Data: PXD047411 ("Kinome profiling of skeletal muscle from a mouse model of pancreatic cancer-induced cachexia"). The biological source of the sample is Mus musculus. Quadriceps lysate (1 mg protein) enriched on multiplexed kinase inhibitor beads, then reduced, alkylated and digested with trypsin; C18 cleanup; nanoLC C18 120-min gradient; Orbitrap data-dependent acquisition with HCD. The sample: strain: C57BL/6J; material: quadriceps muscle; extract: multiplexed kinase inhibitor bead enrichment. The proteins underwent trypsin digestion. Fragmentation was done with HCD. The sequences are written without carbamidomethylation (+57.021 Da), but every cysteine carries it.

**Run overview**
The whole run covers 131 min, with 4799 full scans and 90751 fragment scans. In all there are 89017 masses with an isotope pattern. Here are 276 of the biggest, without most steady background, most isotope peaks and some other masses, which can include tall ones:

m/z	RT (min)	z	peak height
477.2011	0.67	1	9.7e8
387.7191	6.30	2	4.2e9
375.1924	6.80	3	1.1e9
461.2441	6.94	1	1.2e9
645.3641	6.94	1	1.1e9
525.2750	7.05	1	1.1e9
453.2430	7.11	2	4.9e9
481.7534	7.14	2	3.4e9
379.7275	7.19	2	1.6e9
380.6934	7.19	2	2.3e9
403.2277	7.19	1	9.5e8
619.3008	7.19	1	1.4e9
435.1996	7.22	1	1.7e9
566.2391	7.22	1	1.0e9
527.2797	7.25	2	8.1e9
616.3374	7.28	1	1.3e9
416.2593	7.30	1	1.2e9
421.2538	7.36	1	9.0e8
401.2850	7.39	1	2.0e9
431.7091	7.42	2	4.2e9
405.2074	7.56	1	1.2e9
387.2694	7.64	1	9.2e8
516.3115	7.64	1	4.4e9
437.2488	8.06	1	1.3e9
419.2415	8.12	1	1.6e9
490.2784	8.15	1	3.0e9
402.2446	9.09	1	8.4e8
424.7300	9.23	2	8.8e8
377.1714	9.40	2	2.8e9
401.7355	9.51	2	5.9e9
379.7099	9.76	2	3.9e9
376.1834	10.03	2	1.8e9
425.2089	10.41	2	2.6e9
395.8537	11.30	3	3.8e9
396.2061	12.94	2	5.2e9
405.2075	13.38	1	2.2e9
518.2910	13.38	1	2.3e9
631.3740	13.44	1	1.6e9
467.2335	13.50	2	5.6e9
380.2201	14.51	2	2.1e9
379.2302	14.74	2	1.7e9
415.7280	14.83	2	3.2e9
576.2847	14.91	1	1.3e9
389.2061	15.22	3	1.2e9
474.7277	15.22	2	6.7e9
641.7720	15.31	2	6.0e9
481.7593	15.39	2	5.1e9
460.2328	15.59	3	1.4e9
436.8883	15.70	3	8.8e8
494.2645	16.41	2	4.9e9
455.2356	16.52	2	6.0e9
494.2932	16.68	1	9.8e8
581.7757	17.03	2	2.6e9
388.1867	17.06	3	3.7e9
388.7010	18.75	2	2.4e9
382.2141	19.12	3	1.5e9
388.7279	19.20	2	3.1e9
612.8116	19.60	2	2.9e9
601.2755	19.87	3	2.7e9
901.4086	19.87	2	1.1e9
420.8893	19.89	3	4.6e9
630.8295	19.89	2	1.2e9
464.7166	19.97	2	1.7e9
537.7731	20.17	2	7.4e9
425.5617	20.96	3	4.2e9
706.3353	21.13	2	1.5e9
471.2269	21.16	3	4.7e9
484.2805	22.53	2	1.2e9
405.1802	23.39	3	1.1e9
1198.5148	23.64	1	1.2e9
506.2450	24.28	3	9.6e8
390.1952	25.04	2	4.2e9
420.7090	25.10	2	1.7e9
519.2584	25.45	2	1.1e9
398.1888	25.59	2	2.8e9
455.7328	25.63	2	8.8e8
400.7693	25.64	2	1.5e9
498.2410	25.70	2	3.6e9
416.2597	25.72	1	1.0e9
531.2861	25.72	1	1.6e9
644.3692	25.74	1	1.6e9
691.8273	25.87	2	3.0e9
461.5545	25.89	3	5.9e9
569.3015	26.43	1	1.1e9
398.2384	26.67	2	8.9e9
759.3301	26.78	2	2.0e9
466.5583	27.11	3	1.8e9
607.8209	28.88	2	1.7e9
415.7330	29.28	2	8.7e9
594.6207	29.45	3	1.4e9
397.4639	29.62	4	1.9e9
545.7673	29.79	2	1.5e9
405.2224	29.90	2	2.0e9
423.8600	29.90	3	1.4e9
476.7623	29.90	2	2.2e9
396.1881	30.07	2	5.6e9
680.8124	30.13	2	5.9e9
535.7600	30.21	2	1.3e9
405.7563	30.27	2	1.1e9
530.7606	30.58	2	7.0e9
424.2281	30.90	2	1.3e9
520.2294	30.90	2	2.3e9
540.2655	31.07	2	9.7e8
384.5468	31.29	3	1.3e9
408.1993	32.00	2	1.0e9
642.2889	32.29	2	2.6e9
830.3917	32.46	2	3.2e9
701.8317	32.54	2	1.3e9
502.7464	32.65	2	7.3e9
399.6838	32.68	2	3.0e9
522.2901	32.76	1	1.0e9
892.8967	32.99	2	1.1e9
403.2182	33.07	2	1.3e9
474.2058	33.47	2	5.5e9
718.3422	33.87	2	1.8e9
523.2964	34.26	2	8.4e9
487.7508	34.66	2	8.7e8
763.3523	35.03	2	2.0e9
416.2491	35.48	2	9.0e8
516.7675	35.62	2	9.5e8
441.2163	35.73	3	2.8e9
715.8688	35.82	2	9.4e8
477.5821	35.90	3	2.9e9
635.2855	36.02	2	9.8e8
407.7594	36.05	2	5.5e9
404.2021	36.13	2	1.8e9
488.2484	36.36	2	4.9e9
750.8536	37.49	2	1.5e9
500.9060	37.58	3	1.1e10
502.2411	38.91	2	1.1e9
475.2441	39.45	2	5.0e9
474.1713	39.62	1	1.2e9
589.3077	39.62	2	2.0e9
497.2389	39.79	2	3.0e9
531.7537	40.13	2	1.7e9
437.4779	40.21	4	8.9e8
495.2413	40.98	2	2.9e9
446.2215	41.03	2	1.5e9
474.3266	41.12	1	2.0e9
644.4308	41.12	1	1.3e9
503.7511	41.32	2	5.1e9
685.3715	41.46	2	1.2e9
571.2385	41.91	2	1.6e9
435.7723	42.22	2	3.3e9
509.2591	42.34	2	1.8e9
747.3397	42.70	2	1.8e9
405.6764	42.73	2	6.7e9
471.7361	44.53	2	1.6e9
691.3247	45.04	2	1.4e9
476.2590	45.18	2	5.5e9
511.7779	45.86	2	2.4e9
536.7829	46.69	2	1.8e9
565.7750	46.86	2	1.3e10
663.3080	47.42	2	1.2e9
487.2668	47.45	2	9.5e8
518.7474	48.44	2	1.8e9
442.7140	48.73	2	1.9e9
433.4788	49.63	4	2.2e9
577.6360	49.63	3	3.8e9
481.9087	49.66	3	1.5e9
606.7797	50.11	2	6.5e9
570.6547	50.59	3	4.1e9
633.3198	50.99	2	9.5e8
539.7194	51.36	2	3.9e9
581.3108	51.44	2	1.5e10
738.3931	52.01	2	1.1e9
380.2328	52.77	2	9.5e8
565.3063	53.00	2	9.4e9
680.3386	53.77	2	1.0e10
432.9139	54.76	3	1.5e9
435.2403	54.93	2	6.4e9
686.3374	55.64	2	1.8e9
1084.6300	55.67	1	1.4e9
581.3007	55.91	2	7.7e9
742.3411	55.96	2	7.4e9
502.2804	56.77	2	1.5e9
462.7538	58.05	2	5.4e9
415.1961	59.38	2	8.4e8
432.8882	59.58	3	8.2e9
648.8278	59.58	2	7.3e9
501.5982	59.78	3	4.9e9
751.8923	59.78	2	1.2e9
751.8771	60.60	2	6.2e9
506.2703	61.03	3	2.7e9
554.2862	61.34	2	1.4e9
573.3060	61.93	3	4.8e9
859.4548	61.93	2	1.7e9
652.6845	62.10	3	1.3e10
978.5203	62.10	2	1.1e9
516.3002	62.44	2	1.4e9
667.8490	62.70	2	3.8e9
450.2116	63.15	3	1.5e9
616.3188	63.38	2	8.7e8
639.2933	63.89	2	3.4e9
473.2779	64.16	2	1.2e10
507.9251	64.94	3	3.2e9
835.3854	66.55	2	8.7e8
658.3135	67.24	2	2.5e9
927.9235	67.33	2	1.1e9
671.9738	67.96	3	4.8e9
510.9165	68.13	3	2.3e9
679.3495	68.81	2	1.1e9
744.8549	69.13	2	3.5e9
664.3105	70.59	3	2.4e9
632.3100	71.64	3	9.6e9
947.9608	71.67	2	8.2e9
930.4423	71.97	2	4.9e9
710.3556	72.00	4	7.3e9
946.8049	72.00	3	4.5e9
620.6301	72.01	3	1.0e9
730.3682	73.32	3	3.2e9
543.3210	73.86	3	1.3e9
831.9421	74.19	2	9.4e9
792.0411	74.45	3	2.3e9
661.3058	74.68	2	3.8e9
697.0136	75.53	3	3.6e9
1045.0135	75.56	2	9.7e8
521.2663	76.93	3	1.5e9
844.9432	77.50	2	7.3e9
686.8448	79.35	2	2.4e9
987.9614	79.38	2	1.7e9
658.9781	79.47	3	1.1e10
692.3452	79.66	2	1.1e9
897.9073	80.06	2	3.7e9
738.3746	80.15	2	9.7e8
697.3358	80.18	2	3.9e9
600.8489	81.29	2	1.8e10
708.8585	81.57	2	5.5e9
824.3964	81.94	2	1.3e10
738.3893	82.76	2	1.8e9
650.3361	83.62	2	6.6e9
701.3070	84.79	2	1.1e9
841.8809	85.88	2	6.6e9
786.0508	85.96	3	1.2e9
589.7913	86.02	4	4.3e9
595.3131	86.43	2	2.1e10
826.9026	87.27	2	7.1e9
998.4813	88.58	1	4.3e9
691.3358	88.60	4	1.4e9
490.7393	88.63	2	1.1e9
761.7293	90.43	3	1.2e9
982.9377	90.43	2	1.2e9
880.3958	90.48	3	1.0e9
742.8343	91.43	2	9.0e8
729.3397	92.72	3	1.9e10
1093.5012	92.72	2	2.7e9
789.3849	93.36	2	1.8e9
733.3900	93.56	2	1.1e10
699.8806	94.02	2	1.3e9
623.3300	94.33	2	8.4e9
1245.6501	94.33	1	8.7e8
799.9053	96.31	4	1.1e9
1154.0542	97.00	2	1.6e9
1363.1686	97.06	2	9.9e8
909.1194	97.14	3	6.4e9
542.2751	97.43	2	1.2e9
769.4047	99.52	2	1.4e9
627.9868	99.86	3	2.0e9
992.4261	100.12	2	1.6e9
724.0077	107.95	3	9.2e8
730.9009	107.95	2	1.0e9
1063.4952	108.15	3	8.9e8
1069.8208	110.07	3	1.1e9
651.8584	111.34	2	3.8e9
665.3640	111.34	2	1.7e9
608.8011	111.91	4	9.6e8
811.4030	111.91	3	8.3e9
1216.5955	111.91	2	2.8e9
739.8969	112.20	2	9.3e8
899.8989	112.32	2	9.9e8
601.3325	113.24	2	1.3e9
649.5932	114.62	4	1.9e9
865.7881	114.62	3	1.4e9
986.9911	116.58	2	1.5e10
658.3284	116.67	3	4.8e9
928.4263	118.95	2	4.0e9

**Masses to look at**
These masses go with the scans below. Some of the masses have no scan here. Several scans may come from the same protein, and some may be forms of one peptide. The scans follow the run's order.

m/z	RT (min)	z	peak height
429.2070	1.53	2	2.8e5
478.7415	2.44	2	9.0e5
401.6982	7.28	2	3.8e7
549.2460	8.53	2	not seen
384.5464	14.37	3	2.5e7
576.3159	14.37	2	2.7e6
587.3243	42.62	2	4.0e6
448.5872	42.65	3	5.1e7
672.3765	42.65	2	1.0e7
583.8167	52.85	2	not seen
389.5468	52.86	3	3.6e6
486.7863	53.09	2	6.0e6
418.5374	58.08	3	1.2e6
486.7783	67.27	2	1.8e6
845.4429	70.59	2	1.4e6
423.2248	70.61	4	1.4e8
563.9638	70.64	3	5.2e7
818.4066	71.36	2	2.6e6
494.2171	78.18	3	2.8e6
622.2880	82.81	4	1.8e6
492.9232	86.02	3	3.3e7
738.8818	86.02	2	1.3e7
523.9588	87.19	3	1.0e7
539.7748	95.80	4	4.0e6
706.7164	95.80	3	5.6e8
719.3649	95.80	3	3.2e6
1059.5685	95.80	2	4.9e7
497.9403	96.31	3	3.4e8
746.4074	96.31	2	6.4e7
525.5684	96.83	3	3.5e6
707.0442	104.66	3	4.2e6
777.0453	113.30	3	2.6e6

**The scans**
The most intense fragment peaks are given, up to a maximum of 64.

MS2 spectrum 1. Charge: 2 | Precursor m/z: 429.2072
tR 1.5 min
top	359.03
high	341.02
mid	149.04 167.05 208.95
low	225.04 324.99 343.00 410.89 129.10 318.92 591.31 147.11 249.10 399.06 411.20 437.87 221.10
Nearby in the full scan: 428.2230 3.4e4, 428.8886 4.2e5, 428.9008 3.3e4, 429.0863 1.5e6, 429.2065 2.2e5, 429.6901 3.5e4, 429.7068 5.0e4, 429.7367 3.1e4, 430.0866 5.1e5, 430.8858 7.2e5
Ranked matches:
  EHTSQGAK [0.70]
Peaks accounted for: 147.11 y1, 591.31 y6, 129.10 y1-H2O, 249.10 b2-H2O

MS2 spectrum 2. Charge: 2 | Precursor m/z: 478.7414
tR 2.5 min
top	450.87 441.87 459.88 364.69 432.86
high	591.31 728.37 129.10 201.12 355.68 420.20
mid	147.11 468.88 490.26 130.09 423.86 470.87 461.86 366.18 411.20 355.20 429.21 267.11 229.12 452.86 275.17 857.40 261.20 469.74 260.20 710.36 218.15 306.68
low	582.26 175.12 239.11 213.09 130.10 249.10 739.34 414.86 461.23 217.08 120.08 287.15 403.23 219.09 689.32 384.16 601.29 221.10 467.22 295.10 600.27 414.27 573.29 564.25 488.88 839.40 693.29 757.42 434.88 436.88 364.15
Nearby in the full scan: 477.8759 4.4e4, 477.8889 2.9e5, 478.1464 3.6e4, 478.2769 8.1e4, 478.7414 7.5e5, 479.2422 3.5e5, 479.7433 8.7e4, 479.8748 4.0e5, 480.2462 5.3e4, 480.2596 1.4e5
Ranked matches:
  VEHTSQGAK [0.99]
Peaks accounted for: 147.11 y1, 218.15 y2, 275.17 y3, 403.23 y4, 490.26 y5, 591.31 y6, 728.37 y7, 364.69 y7²⁺, 857.40 y8, 429.21 y8²⁺, 229.12 b2, 366.18 b3, 467.22 b4, 739.34 b7, 129.10 y1-H2O, 130.09 y1-NH3, 573.29 y6-H2O, 287.15 y6-H2O²⁺, 710.36 y7-H2O, 355.68 y7-H2O²⁺, 839.40 y8-H2O, 420.20 y8-H2O²⁺, 201.12 a2, 469.74 prec-H2O²⁺

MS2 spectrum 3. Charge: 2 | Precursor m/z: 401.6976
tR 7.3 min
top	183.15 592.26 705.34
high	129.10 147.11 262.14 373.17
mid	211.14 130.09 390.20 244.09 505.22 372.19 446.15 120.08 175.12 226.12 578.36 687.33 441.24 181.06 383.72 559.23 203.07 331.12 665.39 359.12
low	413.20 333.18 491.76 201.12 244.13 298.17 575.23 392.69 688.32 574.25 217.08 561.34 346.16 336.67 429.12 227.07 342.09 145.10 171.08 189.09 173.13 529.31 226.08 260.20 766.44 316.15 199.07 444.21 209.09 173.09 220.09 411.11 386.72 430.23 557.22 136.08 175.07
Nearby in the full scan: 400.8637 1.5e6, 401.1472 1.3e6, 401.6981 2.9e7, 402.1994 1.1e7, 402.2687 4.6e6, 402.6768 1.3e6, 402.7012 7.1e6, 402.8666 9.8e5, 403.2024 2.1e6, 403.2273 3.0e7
Ranked matches:
  PLSDQDK [0.99]
Peaks accounted for: 147.11 y1, 262.14 y2, 390.20 y3, 505.22 y4, 592.26 y5, 705.34 y6, 211.14 b2, 298.17 b3, 413.20 b4, 129.10 y1-H2O, 130.09 y1-NH3, 244.13 y2-H2O, 372.19 y3-H2O, 373.17 y3-NH3, 574.25 y5-H2O, 575.23 y5-NH3, 687.33 y6-H2O, 183.15 a2, 392.69 prec-H2O²⁺, 173.13 LS-CO internal, 175.07 SD-CO internal, 201.12 LS internal, 203.07 SD internal, 244.09 DQ internal, 316.15 LSD internal, 331.12 SDQ internal, 359.12 DQD internal, 444.21 LSDQ internal, 446.15 SDQD internal

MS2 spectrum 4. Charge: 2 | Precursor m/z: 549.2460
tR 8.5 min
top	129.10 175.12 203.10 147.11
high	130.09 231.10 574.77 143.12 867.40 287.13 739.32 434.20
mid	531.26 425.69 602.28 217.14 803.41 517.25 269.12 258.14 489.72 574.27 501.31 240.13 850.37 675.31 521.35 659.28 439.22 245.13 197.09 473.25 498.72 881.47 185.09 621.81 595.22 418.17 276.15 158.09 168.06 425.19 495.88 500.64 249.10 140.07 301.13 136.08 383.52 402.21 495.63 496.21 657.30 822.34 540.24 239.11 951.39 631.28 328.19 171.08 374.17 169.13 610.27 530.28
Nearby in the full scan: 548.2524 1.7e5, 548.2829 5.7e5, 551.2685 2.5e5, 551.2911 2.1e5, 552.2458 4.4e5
Ranked matches:
  TQ(deam)QHYYEK [0.99]
Peaks accounted for: 147.11 y1, 276.15 y2, 439.22 y3, 602.28 y4, 867.40 y6, 434.20 y6²⁺, 498.72 y7²⁺, 231.10 b2, 496.21 b4, 659.28 b5, 822.34 b6, 951.39 b7, 129.10 y1-H2O, 130.09 y1-NH3, 258.14 y2-H2O, 850.37 y6-NH3, 425.19 y6-H2O²⁺, 425.69 y6-NH3²⁺, 489.72 y7-H2O²⁺, 203.10 a2, 631.28 a5, 540.24 prec-H2O²⁺, 136.08 immonium Y

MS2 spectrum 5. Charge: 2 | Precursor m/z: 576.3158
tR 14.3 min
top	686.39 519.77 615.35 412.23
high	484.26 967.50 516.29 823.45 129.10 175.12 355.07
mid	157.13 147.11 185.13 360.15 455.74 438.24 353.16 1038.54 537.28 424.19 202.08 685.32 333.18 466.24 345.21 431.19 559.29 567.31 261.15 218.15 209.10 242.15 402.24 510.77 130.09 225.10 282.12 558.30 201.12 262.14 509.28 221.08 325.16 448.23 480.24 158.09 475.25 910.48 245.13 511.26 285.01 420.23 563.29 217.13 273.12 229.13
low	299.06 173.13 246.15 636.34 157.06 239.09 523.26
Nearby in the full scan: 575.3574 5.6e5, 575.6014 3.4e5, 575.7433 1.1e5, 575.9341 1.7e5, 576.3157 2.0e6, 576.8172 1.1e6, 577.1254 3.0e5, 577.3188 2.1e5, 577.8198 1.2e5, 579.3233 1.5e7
Ranked matches:
  IAGSHAVNGVAR [0.99]
Peaks accounted for: 175.12 y1, 246.15 y2, 402.24 y4, 516.29 y5, 615.35 y6, 686.39 y7, 823.45 y8, 412.23 y8²⁺, 910.48 y9, 455.74 y9²⁺, 967.50 y10, 484.26 y10²⁺, 1038.54 y11, 519.77 y11²⁺, 185.13 b2, 242.15 b3, 466.24 b5, 537.28 b6, 636.34 b7, 158.09 y1-NH3, 229.13 y2-NH3, 475.25 y10-H2O²⁺, 510.77 y11-H2O²⁺, 511.26 y11-NH3²⁺, 448.23 b5-H2O, 157.13 a2, 438.24 a5, 509.28 a6, 567.31 prec-H2O²⁺, 209.10 HA internal, 225.10 SH internal, 282.12 GSH internal, 353.16 AGSH internal

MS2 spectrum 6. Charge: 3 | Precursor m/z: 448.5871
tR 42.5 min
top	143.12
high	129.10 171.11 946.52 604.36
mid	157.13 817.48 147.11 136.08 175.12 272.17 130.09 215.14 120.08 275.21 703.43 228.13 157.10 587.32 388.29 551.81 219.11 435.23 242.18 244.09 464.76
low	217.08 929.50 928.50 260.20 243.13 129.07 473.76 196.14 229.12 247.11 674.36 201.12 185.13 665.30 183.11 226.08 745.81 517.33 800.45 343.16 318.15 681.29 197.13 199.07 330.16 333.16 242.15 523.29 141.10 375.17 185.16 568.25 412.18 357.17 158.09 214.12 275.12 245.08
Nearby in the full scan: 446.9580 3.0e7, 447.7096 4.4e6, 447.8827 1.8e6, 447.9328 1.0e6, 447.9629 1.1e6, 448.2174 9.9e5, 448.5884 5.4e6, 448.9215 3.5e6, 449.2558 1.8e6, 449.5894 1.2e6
Ranked matches:
  GLAGVENVSELKK [0.99]
Peaks accounted for: 147.11 y1, 275.21 y2, 388.29 y3, 517.33 y4, 604.36 y5, 703.43 y6, 817.48 y7, 946.52 y8, 473.76 y8²⁺, 523.29 y9²⁺, 551.81 y10²⁺, 587.32 y11²⁺, 171.11 b2, 242.15 b3, 129.10 y1-H2O, 130.09 y1-NH3, 800.45 y7-NH3, 928.50 y8-H2O, 929.50 y8-NH3, 464.76 y8-H2O²⁺, 143.12 a2, 129.07 AG internal, 157.10 GV internal, 157.13 LA-CO internal, 185.13 LA internal, 199.07 SE-H2O internal, 201.12 VE-CO internal, 214.12 NV internal, 215.14 EL-CO internal, 217.08 SE internal, 226.08 EN-H2O internal, 228.13 AGV internal, 229.12 VE internal, 242.18 LK internal, 243.13 EL internal, 244.09 EN internal, 330.16 SEL internal, 343.16 VEN internal, 357.17 AGVE internal

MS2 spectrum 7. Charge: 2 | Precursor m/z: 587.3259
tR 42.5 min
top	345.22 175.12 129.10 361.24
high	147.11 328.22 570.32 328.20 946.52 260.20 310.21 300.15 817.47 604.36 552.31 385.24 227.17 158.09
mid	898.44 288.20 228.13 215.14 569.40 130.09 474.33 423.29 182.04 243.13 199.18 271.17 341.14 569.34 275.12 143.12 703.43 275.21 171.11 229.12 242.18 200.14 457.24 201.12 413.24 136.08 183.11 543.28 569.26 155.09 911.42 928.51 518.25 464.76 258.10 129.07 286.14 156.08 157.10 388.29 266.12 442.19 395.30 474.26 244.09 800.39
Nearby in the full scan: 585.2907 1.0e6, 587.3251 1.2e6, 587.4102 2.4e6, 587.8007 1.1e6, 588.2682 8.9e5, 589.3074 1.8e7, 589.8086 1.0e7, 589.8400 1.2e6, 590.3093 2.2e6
Compared with scan 6, the neutral mass is about 170.10 Da lighter. The two peak together, so the shorter may have broken off the longer in the ion source. Recurring here: scan 6's y1, y2, y3, y5, y6, y7 and y8.
Ranked matches:
  AGVENVSELKK [0.99]
Peaks accounted for: 147.11 y1, 275.21 y2, 388.29 y3, 604.36 y5, 703.43 y6, 817.47 y7, 946.52 y8, 129.07 b2, 228.13 b3, 129.10 y1-H2O, 130.09 y1-NH3, 928.51 y8-H2O, 464.76 y8-H2O²⁺, 200.14 a3

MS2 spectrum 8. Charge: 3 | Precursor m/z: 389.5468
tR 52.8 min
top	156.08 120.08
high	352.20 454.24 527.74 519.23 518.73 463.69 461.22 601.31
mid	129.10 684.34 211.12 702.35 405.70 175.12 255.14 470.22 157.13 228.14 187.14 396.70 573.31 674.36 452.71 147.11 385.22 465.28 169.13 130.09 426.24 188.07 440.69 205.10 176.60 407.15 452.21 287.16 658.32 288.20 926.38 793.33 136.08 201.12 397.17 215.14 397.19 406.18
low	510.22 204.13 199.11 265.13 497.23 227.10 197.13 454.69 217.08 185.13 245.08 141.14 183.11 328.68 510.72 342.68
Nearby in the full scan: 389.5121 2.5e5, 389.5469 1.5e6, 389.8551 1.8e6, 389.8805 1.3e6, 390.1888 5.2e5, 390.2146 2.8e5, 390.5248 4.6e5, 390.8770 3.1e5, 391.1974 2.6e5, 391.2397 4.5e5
Ranked matches:
  ARPEFTLPVH [0.99]
Peaks accounted for: 156.08 y1, 255.14 y2, 352.20 y3, 176.60 y3²⁺, 465.28 y4, 228.14 b2, 454.24 b4, 601.31 b5, 702.35 b6, 211.12 b2-NH3, 684.34 b6-H2O, 342.68 b6-H2O²⁺, 426.24 a4, 573.31 a5, 674.36 a6, 169.13 PV-CO internal, 187.14 TL-CO internal, 197.13 PV internal, 199.11 PE-CO internal, 215.14 TL internal, 227.10 PE internal, 120.08 immonium F

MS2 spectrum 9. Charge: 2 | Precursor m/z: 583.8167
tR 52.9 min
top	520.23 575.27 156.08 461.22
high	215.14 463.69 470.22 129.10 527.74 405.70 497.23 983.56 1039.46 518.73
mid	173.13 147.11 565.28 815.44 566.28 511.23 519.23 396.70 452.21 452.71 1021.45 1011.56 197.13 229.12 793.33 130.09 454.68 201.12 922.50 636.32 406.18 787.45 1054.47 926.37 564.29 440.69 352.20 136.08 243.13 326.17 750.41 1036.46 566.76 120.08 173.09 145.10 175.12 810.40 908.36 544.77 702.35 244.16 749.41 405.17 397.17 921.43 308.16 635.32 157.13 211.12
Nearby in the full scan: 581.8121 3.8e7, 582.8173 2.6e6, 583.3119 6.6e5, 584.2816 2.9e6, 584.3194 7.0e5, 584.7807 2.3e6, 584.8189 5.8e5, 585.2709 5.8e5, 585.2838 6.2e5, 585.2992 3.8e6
Ranked matches:
  ARPEFTLPVH [0.35]
Peaks accounted for: 156.08 y1, 352.20 y3, 702.35 b6, 815.44 b7, 1011.56 b9, 211.12 b2-NH3, 787.45 a7, 983.56 a9, 120.08 immonium F

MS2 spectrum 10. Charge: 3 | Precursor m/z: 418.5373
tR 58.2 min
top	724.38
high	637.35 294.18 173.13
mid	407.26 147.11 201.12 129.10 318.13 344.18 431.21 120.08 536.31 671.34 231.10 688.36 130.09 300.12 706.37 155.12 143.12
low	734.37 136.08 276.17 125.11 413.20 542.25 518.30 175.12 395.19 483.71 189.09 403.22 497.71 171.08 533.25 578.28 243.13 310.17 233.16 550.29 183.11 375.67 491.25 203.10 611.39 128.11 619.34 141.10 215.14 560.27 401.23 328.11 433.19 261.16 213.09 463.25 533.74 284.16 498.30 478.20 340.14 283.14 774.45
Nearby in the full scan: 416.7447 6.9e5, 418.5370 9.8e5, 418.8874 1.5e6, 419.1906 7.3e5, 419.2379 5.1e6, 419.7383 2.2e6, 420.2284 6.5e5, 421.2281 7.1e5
Ranked matches: unknown

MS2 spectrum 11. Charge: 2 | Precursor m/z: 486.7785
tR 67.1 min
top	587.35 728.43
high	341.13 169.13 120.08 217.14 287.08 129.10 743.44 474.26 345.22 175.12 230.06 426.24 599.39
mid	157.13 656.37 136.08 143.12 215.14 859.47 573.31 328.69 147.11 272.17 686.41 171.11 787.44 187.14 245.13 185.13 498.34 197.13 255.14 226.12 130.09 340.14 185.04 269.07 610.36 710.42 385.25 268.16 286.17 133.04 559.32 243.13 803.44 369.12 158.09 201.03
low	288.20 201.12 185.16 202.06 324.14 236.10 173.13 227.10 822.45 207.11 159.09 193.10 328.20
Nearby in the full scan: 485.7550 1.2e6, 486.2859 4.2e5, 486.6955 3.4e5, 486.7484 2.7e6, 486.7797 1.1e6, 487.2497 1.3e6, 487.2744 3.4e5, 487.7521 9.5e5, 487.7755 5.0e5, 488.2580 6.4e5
Ranked matches:
  LMETLLPR [0.99]
Peaks accounted for: 175.12 y1, 272.17 y2, 385.25 y3, 498.34 y4, 599.39 y5, 728.43 y6, 859.47 y7, 245.13 b2, 158.09 y1-NH3, 255.14 y2-NH3, 710.42 y6-H2O, 217.14 a2

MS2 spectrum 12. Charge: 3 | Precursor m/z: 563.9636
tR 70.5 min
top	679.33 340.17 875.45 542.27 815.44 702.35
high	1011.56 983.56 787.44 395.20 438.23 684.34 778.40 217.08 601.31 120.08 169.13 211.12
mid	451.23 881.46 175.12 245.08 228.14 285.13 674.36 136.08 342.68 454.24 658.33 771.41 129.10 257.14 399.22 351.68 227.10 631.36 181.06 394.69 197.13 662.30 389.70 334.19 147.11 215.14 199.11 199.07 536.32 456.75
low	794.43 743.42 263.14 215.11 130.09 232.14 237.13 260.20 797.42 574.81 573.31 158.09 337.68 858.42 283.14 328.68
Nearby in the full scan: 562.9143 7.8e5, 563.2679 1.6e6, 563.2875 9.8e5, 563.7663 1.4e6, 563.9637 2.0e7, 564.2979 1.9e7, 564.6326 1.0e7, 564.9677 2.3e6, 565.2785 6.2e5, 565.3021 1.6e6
Against scan 8, this peptide measures about 523.25 Da heavier. The peaks in common include that scan's b2, b4, b5 and b6. Shifted by that mass, divided by the ion's charge: scan 8's y1 to 679.33 (y5 here), y2 to 778.40 (y6 here), y3 to 875.45 (y7 here), y3²⁺ to 438.23 (y7²⁺ here).
Ranked matches:
  ARPEFTLPVHFYGR [0.99]
Peaks accounted for: 175.12 y1, 232.14 y2, 395.20 y3, 542.27 y4, 679.33 y5, 340.17 y5²⁺, 778.40 y6, 389.70 y6²⁺, 875.45 y7, 438.23 y7²⁺, 228.14 b2, 454.24 b4, 601.31 b5, 702.35 b6, 351.68 b6²⁺, 815.44 b7, 456.75 b8²⁺, 1011.56 b9, 574.81 b10²⁺, 158.09 y1-NH3, 215.11 y2-NH3, 662.30 y5-NH3, 858.42 y7-NH3, 211.12 b2-NH3, 684.34 b6-H2O, 342.68 b6-H2O²⁺, 797.42 b7-H2O, 399.22 b7-H2O²⁺, 674.36 a6, 787.44 a7, 983.56 a9, 169.13 PV-CO internal, 197.13 PV internal, 199.11 PE-CO internal, 215.14 TL internal, 227.10 PE internal, 237.13 VH internal, 257.14 HF-CO internal, 285.13 HF internal, 334.19 PVH internal, 120.08 immonium F, 136.08 immonium Y

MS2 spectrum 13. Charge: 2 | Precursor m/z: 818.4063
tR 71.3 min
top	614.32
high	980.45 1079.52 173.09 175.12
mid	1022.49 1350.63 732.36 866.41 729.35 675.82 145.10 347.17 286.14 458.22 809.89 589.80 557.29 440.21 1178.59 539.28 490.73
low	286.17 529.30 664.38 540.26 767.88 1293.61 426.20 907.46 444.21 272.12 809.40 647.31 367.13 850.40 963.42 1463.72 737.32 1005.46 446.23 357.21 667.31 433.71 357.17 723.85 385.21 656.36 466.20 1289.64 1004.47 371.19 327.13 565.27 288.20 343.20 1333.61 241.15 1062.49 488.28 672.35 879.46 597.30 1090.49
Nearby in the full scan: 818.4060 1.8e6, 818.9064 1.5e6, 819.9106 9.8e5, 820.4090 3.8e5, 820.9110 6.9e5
Ranked matches:
  TAIGDVVNHDPAVGDR [0.99]
Peaks accounted for: 175.12 y1, 347.17 y3, 446.23 y4, 614.32 y6, 729.35 y7, 866.41 y8, 433.71 y8²⁺, 980.45 y9, 490.73 y9²⁺, 1079.52 y10, 540.26 y10²⁺, 1178.59 y11, 589.80 y11²⁺, 1293.61 y12, 647.31 y12²⁺, 1350.63 y13, 675.82 y13²⁺, 1463.72 y14, 732.36 y14²⁺, 767.88 y15²⁺, 173.09 b2, 286.17 b3, 343.20 b4, 458.22 b5, 557.29 b6, 656.36 b7, 907.46 b9, 1022.49 b10, 1289.64 b13, 597.30 y6-NH3, 963.42 y9-NH3, 1062.49 y10-NH3, 1333.61 y13-NH3, 667.31 y13-NH3²⁺, 723.85 y14-NH3²⁺, 440.21 b5-H2O, 539.28 b6-H2O, 1004.47 b10-H2O, 1005.46 b10-NH3, 145.10 a2, 529.30 a6, 879.46 a9, 809.40 prec-H2O²⁺, 809.89 prec-NH3²⁺, 272.12 GDV internal, 286.14 IGD internal, 357.17 AIGD internal, 367.13 NHD internal, 371.19 GDVV internal, 385.21 IGDV internal, 466.20 VNHD internal

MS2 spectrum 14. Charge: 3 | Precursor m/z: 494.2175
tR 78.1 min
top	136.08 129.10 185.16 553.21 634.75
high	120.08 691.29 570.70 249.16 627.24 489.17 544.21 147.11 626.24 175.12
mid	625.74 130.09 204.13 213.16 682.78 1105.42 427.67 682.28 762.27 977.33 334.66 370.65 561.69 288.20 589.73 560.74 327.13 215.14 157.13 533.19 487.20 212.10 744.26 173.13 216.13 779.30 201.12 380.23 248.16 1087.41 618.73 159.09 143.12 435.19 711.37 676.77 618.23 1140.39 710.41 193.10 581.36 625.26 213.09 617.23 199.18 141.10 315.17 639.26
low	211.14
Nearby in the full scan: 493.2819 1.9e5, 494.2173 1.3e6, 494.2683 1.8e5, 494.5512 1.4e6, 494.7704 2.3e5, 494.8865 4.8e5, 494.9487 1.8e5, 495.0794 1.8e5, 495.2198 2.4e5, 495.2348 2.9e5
Ranked matches:
  VLYPNDNFFEGK plus a calcium ion in place of two protons (+37.947 Da), site not determined [0.40]
Peaks accounted for: 147.11 y1, 204.13 y2, 1105.42 y9, 553.21 y9²⁺, 634.75 y10²⁺, 691.29 y11²⁺, 213.16 b2, 129.10 y1-H2O, 130.09 y1-NH3, 315.17 y3-H2O, 1087.41 y9-H2O, 544.21 y9-H2O²⁺, 625.74 y10-H2O²⁺, 626.24 y10-NH3²⁺, 682.28 y11-H2O²⁺, 682.78 y11-NH3²⁺, 185.16 a2, 212.10 PN internal, 120.08 immonium F, 136.08 immonium Y

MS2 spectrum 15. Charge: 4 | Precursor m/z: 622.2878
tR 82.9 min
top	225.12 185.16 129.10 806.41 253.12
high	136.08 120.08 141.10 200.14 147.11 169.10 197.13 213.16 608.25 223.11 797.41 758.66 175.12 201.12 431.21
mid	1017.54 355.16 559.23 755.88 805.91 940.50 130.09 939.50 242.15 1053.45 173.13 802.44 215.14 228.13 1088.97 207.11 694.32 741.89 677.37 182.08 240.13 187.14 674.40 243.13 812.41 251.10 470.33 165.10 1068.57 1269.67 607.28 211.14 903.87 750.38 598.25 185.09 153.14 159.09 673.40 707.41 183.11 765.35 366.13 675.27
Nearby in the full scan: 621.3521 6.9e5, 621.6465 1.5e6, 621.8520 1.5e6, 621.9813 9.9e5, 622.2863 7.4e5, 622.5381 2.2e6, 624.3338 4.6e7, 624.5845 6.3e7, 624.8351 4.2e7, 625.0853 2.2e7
Ranked matches:
  VIPAADLSEQISTAGTEASGTGNMK + a calcium ion in place of two protons (+37.947 Da) (site open) [0.40]
Peaks accounted for: 147.11 y1, 607.28 y6, 694.32 y7, 765.35 y8, 675.27 y14²⁺, 903.87 y18²⁺, 1053.45 y21²⁺, 1088.97 y22²⁺, 213.16 b2, 129.10 y1-H2O, 130.09 y1-NH3, 185.16 a2

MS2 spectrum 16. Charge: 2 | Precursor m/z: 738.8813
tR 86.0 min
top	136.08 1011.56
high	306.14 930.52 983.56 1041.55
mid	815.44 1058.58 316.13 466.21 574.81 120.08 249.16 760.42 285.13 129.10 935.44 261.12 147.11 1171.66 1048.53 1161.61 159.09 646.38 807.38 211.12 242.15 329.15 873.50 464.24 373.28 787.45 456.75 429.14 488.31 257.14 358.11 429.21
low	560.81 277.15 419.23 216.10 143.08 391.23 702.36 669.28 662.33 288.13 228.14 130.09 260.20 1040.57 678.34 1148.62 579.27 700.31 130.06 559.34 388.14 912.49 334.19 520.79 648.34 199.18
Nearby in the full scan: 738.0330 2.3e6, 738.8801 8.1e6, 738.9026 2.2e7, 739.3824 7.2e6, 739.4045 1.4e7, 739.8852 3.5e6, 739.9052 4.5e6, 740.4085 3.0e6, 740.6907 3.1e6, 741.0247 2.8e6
Compared with scan 12, this peptide measures about 213.12 Da lighter. Shared peaks include scan 12's b2, b6, b7, b8²⁺, b9 and b10²⁺. Moved by the same mass: that scan's y4 to 329.15 (y2 here), y5 to 466.21 (y3 here), y7 to 662.33 (y5 here).
Ranked matches:
  ARPEFTLPVHFY [0.99]
Peaks accounted for: 329.15 y2, 466.21 y3, 662.33 y5, 228.14 b2, 702.36 b6, 815.44 b7, 912.49 b8, 456.75 b8²⁺, 1011.56 b9, 1148.62 b10, 574.81 b10²⁺, 648.34 b11²⁺, 211.12 b2-NH3, 787.45 a7, 983.56 a9, 334.19 PVH internal, 120.08 immonium F, 136.08 immonium Y

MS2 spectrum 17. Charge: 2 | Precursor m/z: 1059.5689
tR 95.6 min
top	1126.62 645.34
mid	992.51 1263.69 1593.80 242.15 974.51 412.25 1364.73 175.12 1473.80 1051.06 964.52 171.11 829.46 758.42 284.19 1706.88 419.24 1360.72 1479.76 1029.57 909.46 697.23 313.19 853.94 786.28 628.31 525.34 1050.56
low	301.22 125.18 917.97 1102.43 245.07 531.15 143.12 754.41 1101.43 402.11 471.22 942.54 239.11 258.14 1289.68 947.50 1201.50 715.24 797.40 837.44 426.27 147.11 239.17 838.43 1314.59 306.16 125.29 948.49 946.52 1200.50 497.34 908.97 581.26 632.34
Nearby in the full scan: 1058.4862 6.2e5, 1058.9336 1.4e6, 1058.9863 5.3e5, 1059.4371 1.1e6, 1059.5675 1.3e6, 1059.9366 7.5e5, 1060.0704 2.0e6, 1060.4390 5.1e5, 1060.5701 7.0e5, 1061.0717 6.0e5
Ranked matches:
  VAIQLNDTHPSLAIPELMR [0.99]
Peaks accounted for: 175.12 y1, 306.16 y2, 419.24 y3, 645.34 y5, 758.42 y6, 829.46 y7, 942.54 y8, 1029.57 y9, 1126.62 y10, 1263.69 y11, 632.34 y11²⁺, 1364.73 y12, 1479.76 y13, 1593.80 y14, 797.40 y14²⁺, 1706.88 y15, 853.94 y15²⁺, 917.97 y16²⁺, 974.51 y17²⁺, 171.11 b2, 284.19 b3, 412.25 b4, 525.34 b5, 754.41 b7, 992.51 b9, 1289.68 b12, 1360.72 b13, 1473.80 b14, 628.31 y5-NH3, 908.97 y16-H2O²⁺, 909.46 y16-NH3²⁺, 837.44 b8-H2O, 838.43 b8-NH3, 143.12 a2, 497.34 a5, 964.52 a9, 1050.56 prec-H2O²⁺, 1051.06 prec-NH3²⁺, 239.11 TH internal, 242.15 IQ internal, 313.19 AIQ internal, 426.27 AIQL internal, 471.22 QLND internal

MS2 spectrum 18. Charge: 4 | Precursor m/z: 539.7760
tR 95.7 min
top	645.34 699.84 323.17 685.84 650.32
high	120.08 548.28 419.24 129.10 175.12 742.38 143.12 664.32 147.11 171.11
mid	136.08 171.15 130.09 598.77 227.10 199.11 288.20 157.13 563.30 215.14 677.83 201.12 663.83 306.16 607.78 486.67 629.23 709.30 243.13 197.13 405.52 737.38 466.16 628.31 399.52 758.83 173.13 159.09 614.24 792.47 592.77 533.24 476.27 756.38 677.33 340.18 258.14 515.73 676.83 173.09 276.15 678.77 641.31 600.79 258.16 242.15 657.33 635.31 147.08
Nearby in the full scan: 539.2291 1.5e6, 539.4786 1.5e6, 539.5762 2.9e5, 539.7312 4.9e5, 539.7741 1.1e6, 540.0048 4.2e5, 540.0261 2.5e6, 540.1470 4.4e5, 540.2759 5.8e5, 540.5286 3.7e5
Ranked matches: not identified

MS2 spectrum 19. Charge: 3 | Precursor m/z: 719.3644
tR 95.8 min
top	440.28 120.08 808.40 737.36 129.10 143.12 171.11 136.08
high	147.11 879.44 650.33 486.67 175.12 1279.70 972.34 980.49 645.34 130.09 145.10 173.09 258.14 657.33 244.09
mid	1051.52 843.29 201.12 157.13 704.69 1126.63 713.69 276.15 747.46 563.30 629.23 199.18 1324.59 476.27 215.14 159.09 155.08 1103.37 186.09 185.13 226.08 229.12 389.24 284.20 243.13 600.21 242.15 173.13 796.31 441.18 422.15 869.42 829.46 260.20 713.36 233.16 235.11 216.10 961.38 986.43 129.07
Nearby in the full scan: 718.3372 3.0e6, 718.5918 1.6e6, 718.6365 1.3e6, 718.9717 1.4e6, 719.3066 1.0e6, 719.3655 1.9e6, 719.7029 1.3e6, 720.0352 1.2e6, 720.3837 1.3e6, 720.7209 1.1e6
Ranked matches:
  VAIQLNDTHPSLAIPELMR with a calcium ion in place of two protons (+37.947 Da) (unlocalised) [0.40]
Peaks accounted for: 175.12 y1, 645.34 y5, 829.46 y7, 1126.63 y10, 171.11 b2, 284.20 b3, 869.42 b16²⁺, 143.12 a2, 713.36 prec-H2O³⁺, 713.69 prec-NH3³⁺

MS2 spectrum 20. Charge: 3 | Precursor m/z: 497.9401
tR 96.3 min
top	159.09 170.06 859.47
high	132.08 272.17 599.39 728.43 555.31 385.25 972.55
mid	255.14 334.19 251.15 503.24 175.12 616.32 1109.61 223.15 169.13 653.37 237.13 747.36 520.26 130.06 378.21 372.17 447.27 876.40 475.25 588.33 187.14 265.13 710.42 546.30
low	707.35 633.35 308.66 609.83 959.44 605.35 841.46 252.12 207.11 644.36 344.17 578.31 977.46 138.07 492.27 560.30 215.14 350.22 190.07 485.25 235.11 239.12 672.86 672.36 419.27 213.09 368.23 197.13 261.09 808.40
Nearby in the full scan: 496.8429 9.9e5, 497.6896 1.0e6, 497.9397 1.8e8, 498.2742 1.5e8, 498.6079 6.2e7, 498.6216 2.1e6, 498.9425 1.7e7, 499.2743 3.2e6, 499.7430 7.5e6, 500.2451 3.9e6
Relative to scan 11, this peptide measures about 519.26 Da heavier. Recurring here: that scan's y1, y2, y3, y5, y6 and y7.
Ranked matches:
  WPVHLMETLLPR [0.99]
Peaks accounted for: 175.12 y1, 272.17 y2, 385.25 y3, 599.39 y5, 728.43 y6, 859.47 y7, 972.55 y8, 1109.61 y9, 555.31 y9²⁺, 653.37 y11²⁺, 520.26 b4, 633.35 b5, 255.14 y2-NH3, 368.23 y3-NH3, 710.42 y6-H2O, 841.46 y7-H2O, 546.30 y9-H2O²⁺, 644.36 y11-H2O²⁺, 605.35 a5, 492.27 prec-NH3³⁺, 169.13 PV-CO internal, 187.14 TL-CO internal, 197.13 PV internal, 215.14 TL internal, 223.15 HL-CO internal, 237.13 VH internal, 251.15 HL internal, 261.09 ME internal, 334.19 PVH internal, 350.22 VHL internal, 447.27 PVHL internal, 578.31 PVHLM internal, 707.35 PVHLME internal, 159.09 immonium W

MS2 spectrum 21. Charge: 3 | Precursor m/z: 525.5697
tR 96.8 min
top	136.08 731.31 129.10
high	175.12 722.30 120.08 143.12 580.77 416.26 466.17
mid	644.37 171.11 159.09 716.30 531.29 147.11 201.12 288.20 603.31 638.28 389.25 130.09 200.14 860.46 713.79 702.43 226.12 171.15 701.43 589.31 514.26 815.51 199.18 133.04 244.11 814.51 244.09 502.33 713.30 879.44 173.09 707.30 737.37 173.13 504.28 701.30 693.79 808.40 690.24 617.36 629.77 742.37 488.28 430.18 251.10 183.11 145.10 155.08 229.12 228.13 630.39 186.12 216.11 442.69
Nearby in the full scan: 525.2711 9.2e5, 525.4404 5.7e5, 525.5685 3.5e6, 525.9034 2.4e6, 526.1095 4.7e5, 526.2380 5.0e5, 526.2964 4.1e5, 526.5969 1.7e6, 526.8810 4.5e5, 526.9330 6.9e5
Ranked matches:
  IGEDYISDLDQLR + a calcium ion in place of two protons (+37.947 Da) (site open) [0.90]
Peaks accounted for: 175.12 y1, 288.20 y2, 416.26 y3, 531.29 y4, 644.37 y5, 442.69 y7²⁺, 580.77 y9²⁺, 638.28 y10²⁺, 731.31 y12²⁺, 171.11 b2, 514.26 y4-NH3, 629.77 y10-NH3²⁺, 693.79 y11-H2O²⁺, 722.30 y12-H2O²⁺, 143.12 a2, 173.13 IS-CO internal, 183.11 IS-H2O internal, 201.12 IS internal, 229.12 LD internal, 244.09 DQ internal, 136.08 immonium Y

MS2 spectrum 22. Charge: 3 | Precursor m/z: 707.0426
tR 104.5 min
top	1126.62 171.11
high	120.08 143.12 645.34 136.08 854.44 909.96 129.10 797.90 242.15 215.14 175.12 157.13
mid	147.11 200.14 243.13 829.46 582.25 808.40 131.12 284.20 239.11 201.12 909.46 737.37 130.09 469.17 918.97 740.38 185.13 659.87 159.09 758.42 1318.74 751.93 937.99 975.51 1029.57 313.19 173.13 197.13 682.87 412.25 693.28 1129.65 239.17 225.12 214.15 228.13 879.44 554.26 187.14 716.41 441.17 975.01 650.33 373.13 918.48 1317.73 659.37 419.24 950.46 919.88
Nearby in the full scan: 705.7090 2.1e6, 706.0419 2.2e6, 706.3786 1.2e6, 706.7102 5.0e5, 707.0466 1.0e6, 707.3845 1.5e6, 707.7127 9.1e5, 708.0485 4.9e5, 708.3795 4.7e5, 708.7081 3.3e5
Relative to scan 17, the neutral mass is about 0.98 Da heavier. Shared peaks include scan 17's b4, y1, y3, y5, y6, y7, y9 and y10. Moved by the same mass, divided by the ion's charge: scan 17's y14²⁺ to 797.90, y15²⁺ to 854.44, y17²⁺ to 975.01.
Ranked matches:
  VAIQLN(deam)DTHPSLAIPELMR [0.99]
Peaks accounted for: 175.12 y1, 419.24 y3, 645.34 y5, 758.42 y6, 829.46 y7, 1029.57 y9, 1126.62 y10, 682.87 y12²⁺, 740.38 y13²⁺, 797.90 y14²⁺, 854.44 y15²⁺, 975.01 y17²⁺, 171.11 b2, 284.20 b3, 412.25 b4, 909.46 y16-H2O²⁺, 909.96 y16-NH3²⁺, 143.12 a2, 157.13 AI-CO internal, 173.13 SL-CO internal, 185.13 AI internal, 201.12 SL internal, 214.15 IQ-CO internal, 215.14 EL-CO internal, 225.12 EL-H2O internal, 239.11 TH internal, 242.15 IQ internal, 243.13 EL internal, 313.19 AIQ internal, 469.17 N(deam)DTH internal, 975.51 y17²⁺+i

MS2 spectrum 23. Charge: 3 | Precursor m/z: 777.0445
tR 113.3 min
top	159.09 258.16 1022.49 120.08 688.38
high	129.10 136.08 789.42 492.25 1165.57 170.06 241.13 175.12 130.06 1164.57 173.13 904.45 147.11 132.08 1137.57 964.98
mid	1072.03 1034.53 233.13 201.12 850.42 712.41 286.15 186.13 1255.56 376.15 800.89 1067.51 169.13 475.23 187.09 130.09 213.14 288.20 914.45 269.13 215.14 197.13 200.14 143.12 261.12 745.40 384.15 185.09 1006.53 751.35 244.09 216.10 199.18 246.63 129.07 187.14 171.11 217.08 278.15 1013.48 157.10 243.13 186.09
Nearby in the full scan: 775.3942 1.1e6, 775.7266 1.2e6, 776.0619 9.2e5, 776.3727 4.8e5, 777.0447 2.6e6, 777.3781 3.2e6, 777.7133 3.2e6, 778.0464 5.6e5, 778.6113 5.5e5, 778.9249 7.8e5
Ranked matches: unidentified

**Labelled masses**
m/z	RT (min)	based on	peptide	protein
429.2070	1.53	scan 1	EHTSQGAK (uncertain)	Pygm, if the peptide is right
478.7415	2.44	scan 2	VEHTSQGAK	Pygm
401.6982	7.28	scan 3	PLSDQDK	Pygm
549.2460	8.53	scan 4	TQ(deam)QHYYEK	Pygm
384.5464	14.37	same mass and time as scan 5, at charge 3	IAGSHAVNGVAR	Pygm
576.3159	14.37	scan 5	IAGSHAVNGVAR	Pygm
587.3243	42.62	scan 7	AGVENVSELKK	Pygm
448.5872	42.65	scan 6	GLAGVENVSELKK	Pygm
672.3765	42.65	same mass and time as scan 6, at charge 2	GLAGVENVSELKK	Pygm
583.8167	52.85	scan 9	ARPEFTLPVH (only a guess)	Pygm, if the peptide is right
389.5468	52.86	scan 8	ARPEFTLPVH	Pygm
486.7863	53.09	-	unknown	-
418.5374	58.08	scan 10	unknown	-
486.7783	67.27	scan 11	LMETLLPR	Pygm
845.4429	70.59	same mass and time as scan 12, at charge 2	ARPEFTLPVHFYGR	Pygm
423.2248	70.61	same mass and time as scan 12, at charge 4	ARPEFTLPVHFYGR	Pygm
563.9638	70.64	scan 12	ARPEFTLPVHFYGR	Pygm
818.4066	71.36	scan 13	TAIGDVVNHDPAVGDR	Pygm
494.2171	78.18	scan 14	VLYPNDNFFEGK plus a calcium ion in place of two protons (+37.947 Da), site not determined (only a guess)	Pygm (or a close relative), if the peptide is right
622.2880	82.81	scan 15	VIPAADLSEQISTAGTEASGTGNMK + a calcium ion in place of two protons (+37.947 Da) (site open) (only a guess)	Pygm, if the peptide is right
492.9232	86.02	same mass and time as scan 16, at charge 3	ARPEFTLPVHFY	Pygm
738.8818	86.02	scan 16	ARPEFTLPVHFY	Pygm
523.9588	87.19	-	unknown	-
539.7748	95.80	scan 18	unknown	-
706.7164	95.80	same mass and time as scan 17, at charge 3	VAIQLNDTHPSLAIPELMR	Pygm
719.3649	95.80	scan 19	VAIQLNDTHPSLAIPELMR plus a calcium ion in place of two protons (+37.947 Da), site not determined (only a guess)	Pygm, if the peptide is right
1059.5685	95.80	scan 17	VAIQLNDTHPSLAIPELMR	Pygm
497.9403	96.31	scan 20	WPVHLMETLLPR	Pygm
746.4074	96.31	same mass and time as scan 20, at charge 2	WPVHLMETLLPR	Pygm
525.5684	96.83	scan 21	IGEDYISDLDQLR and a calcium ion in place of two protons (+37.947 Da), position not fixed by the fragments	Pygm
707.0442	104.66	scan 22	VAIQLN(deam)DTHPSLAIPELMR	Pygm
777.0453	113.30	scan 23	unknown	-

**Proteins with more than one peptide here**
- Scans 2, 3, 4, 5, 6, 7, 8, 11, 12, 13, 16, 17, 20, 21 and 22: 14 peptides of Glycogen phosphorylase, muscle form (Pygm, Q9WUB3). These scans cover residues 4-10, 18-30, 71-78, 193-215, 334-352, 388-399, 447-458, 508-520 and 625-640 of its 842 residues. Scans 1, 9, 14, 15 and 19 may belong here too.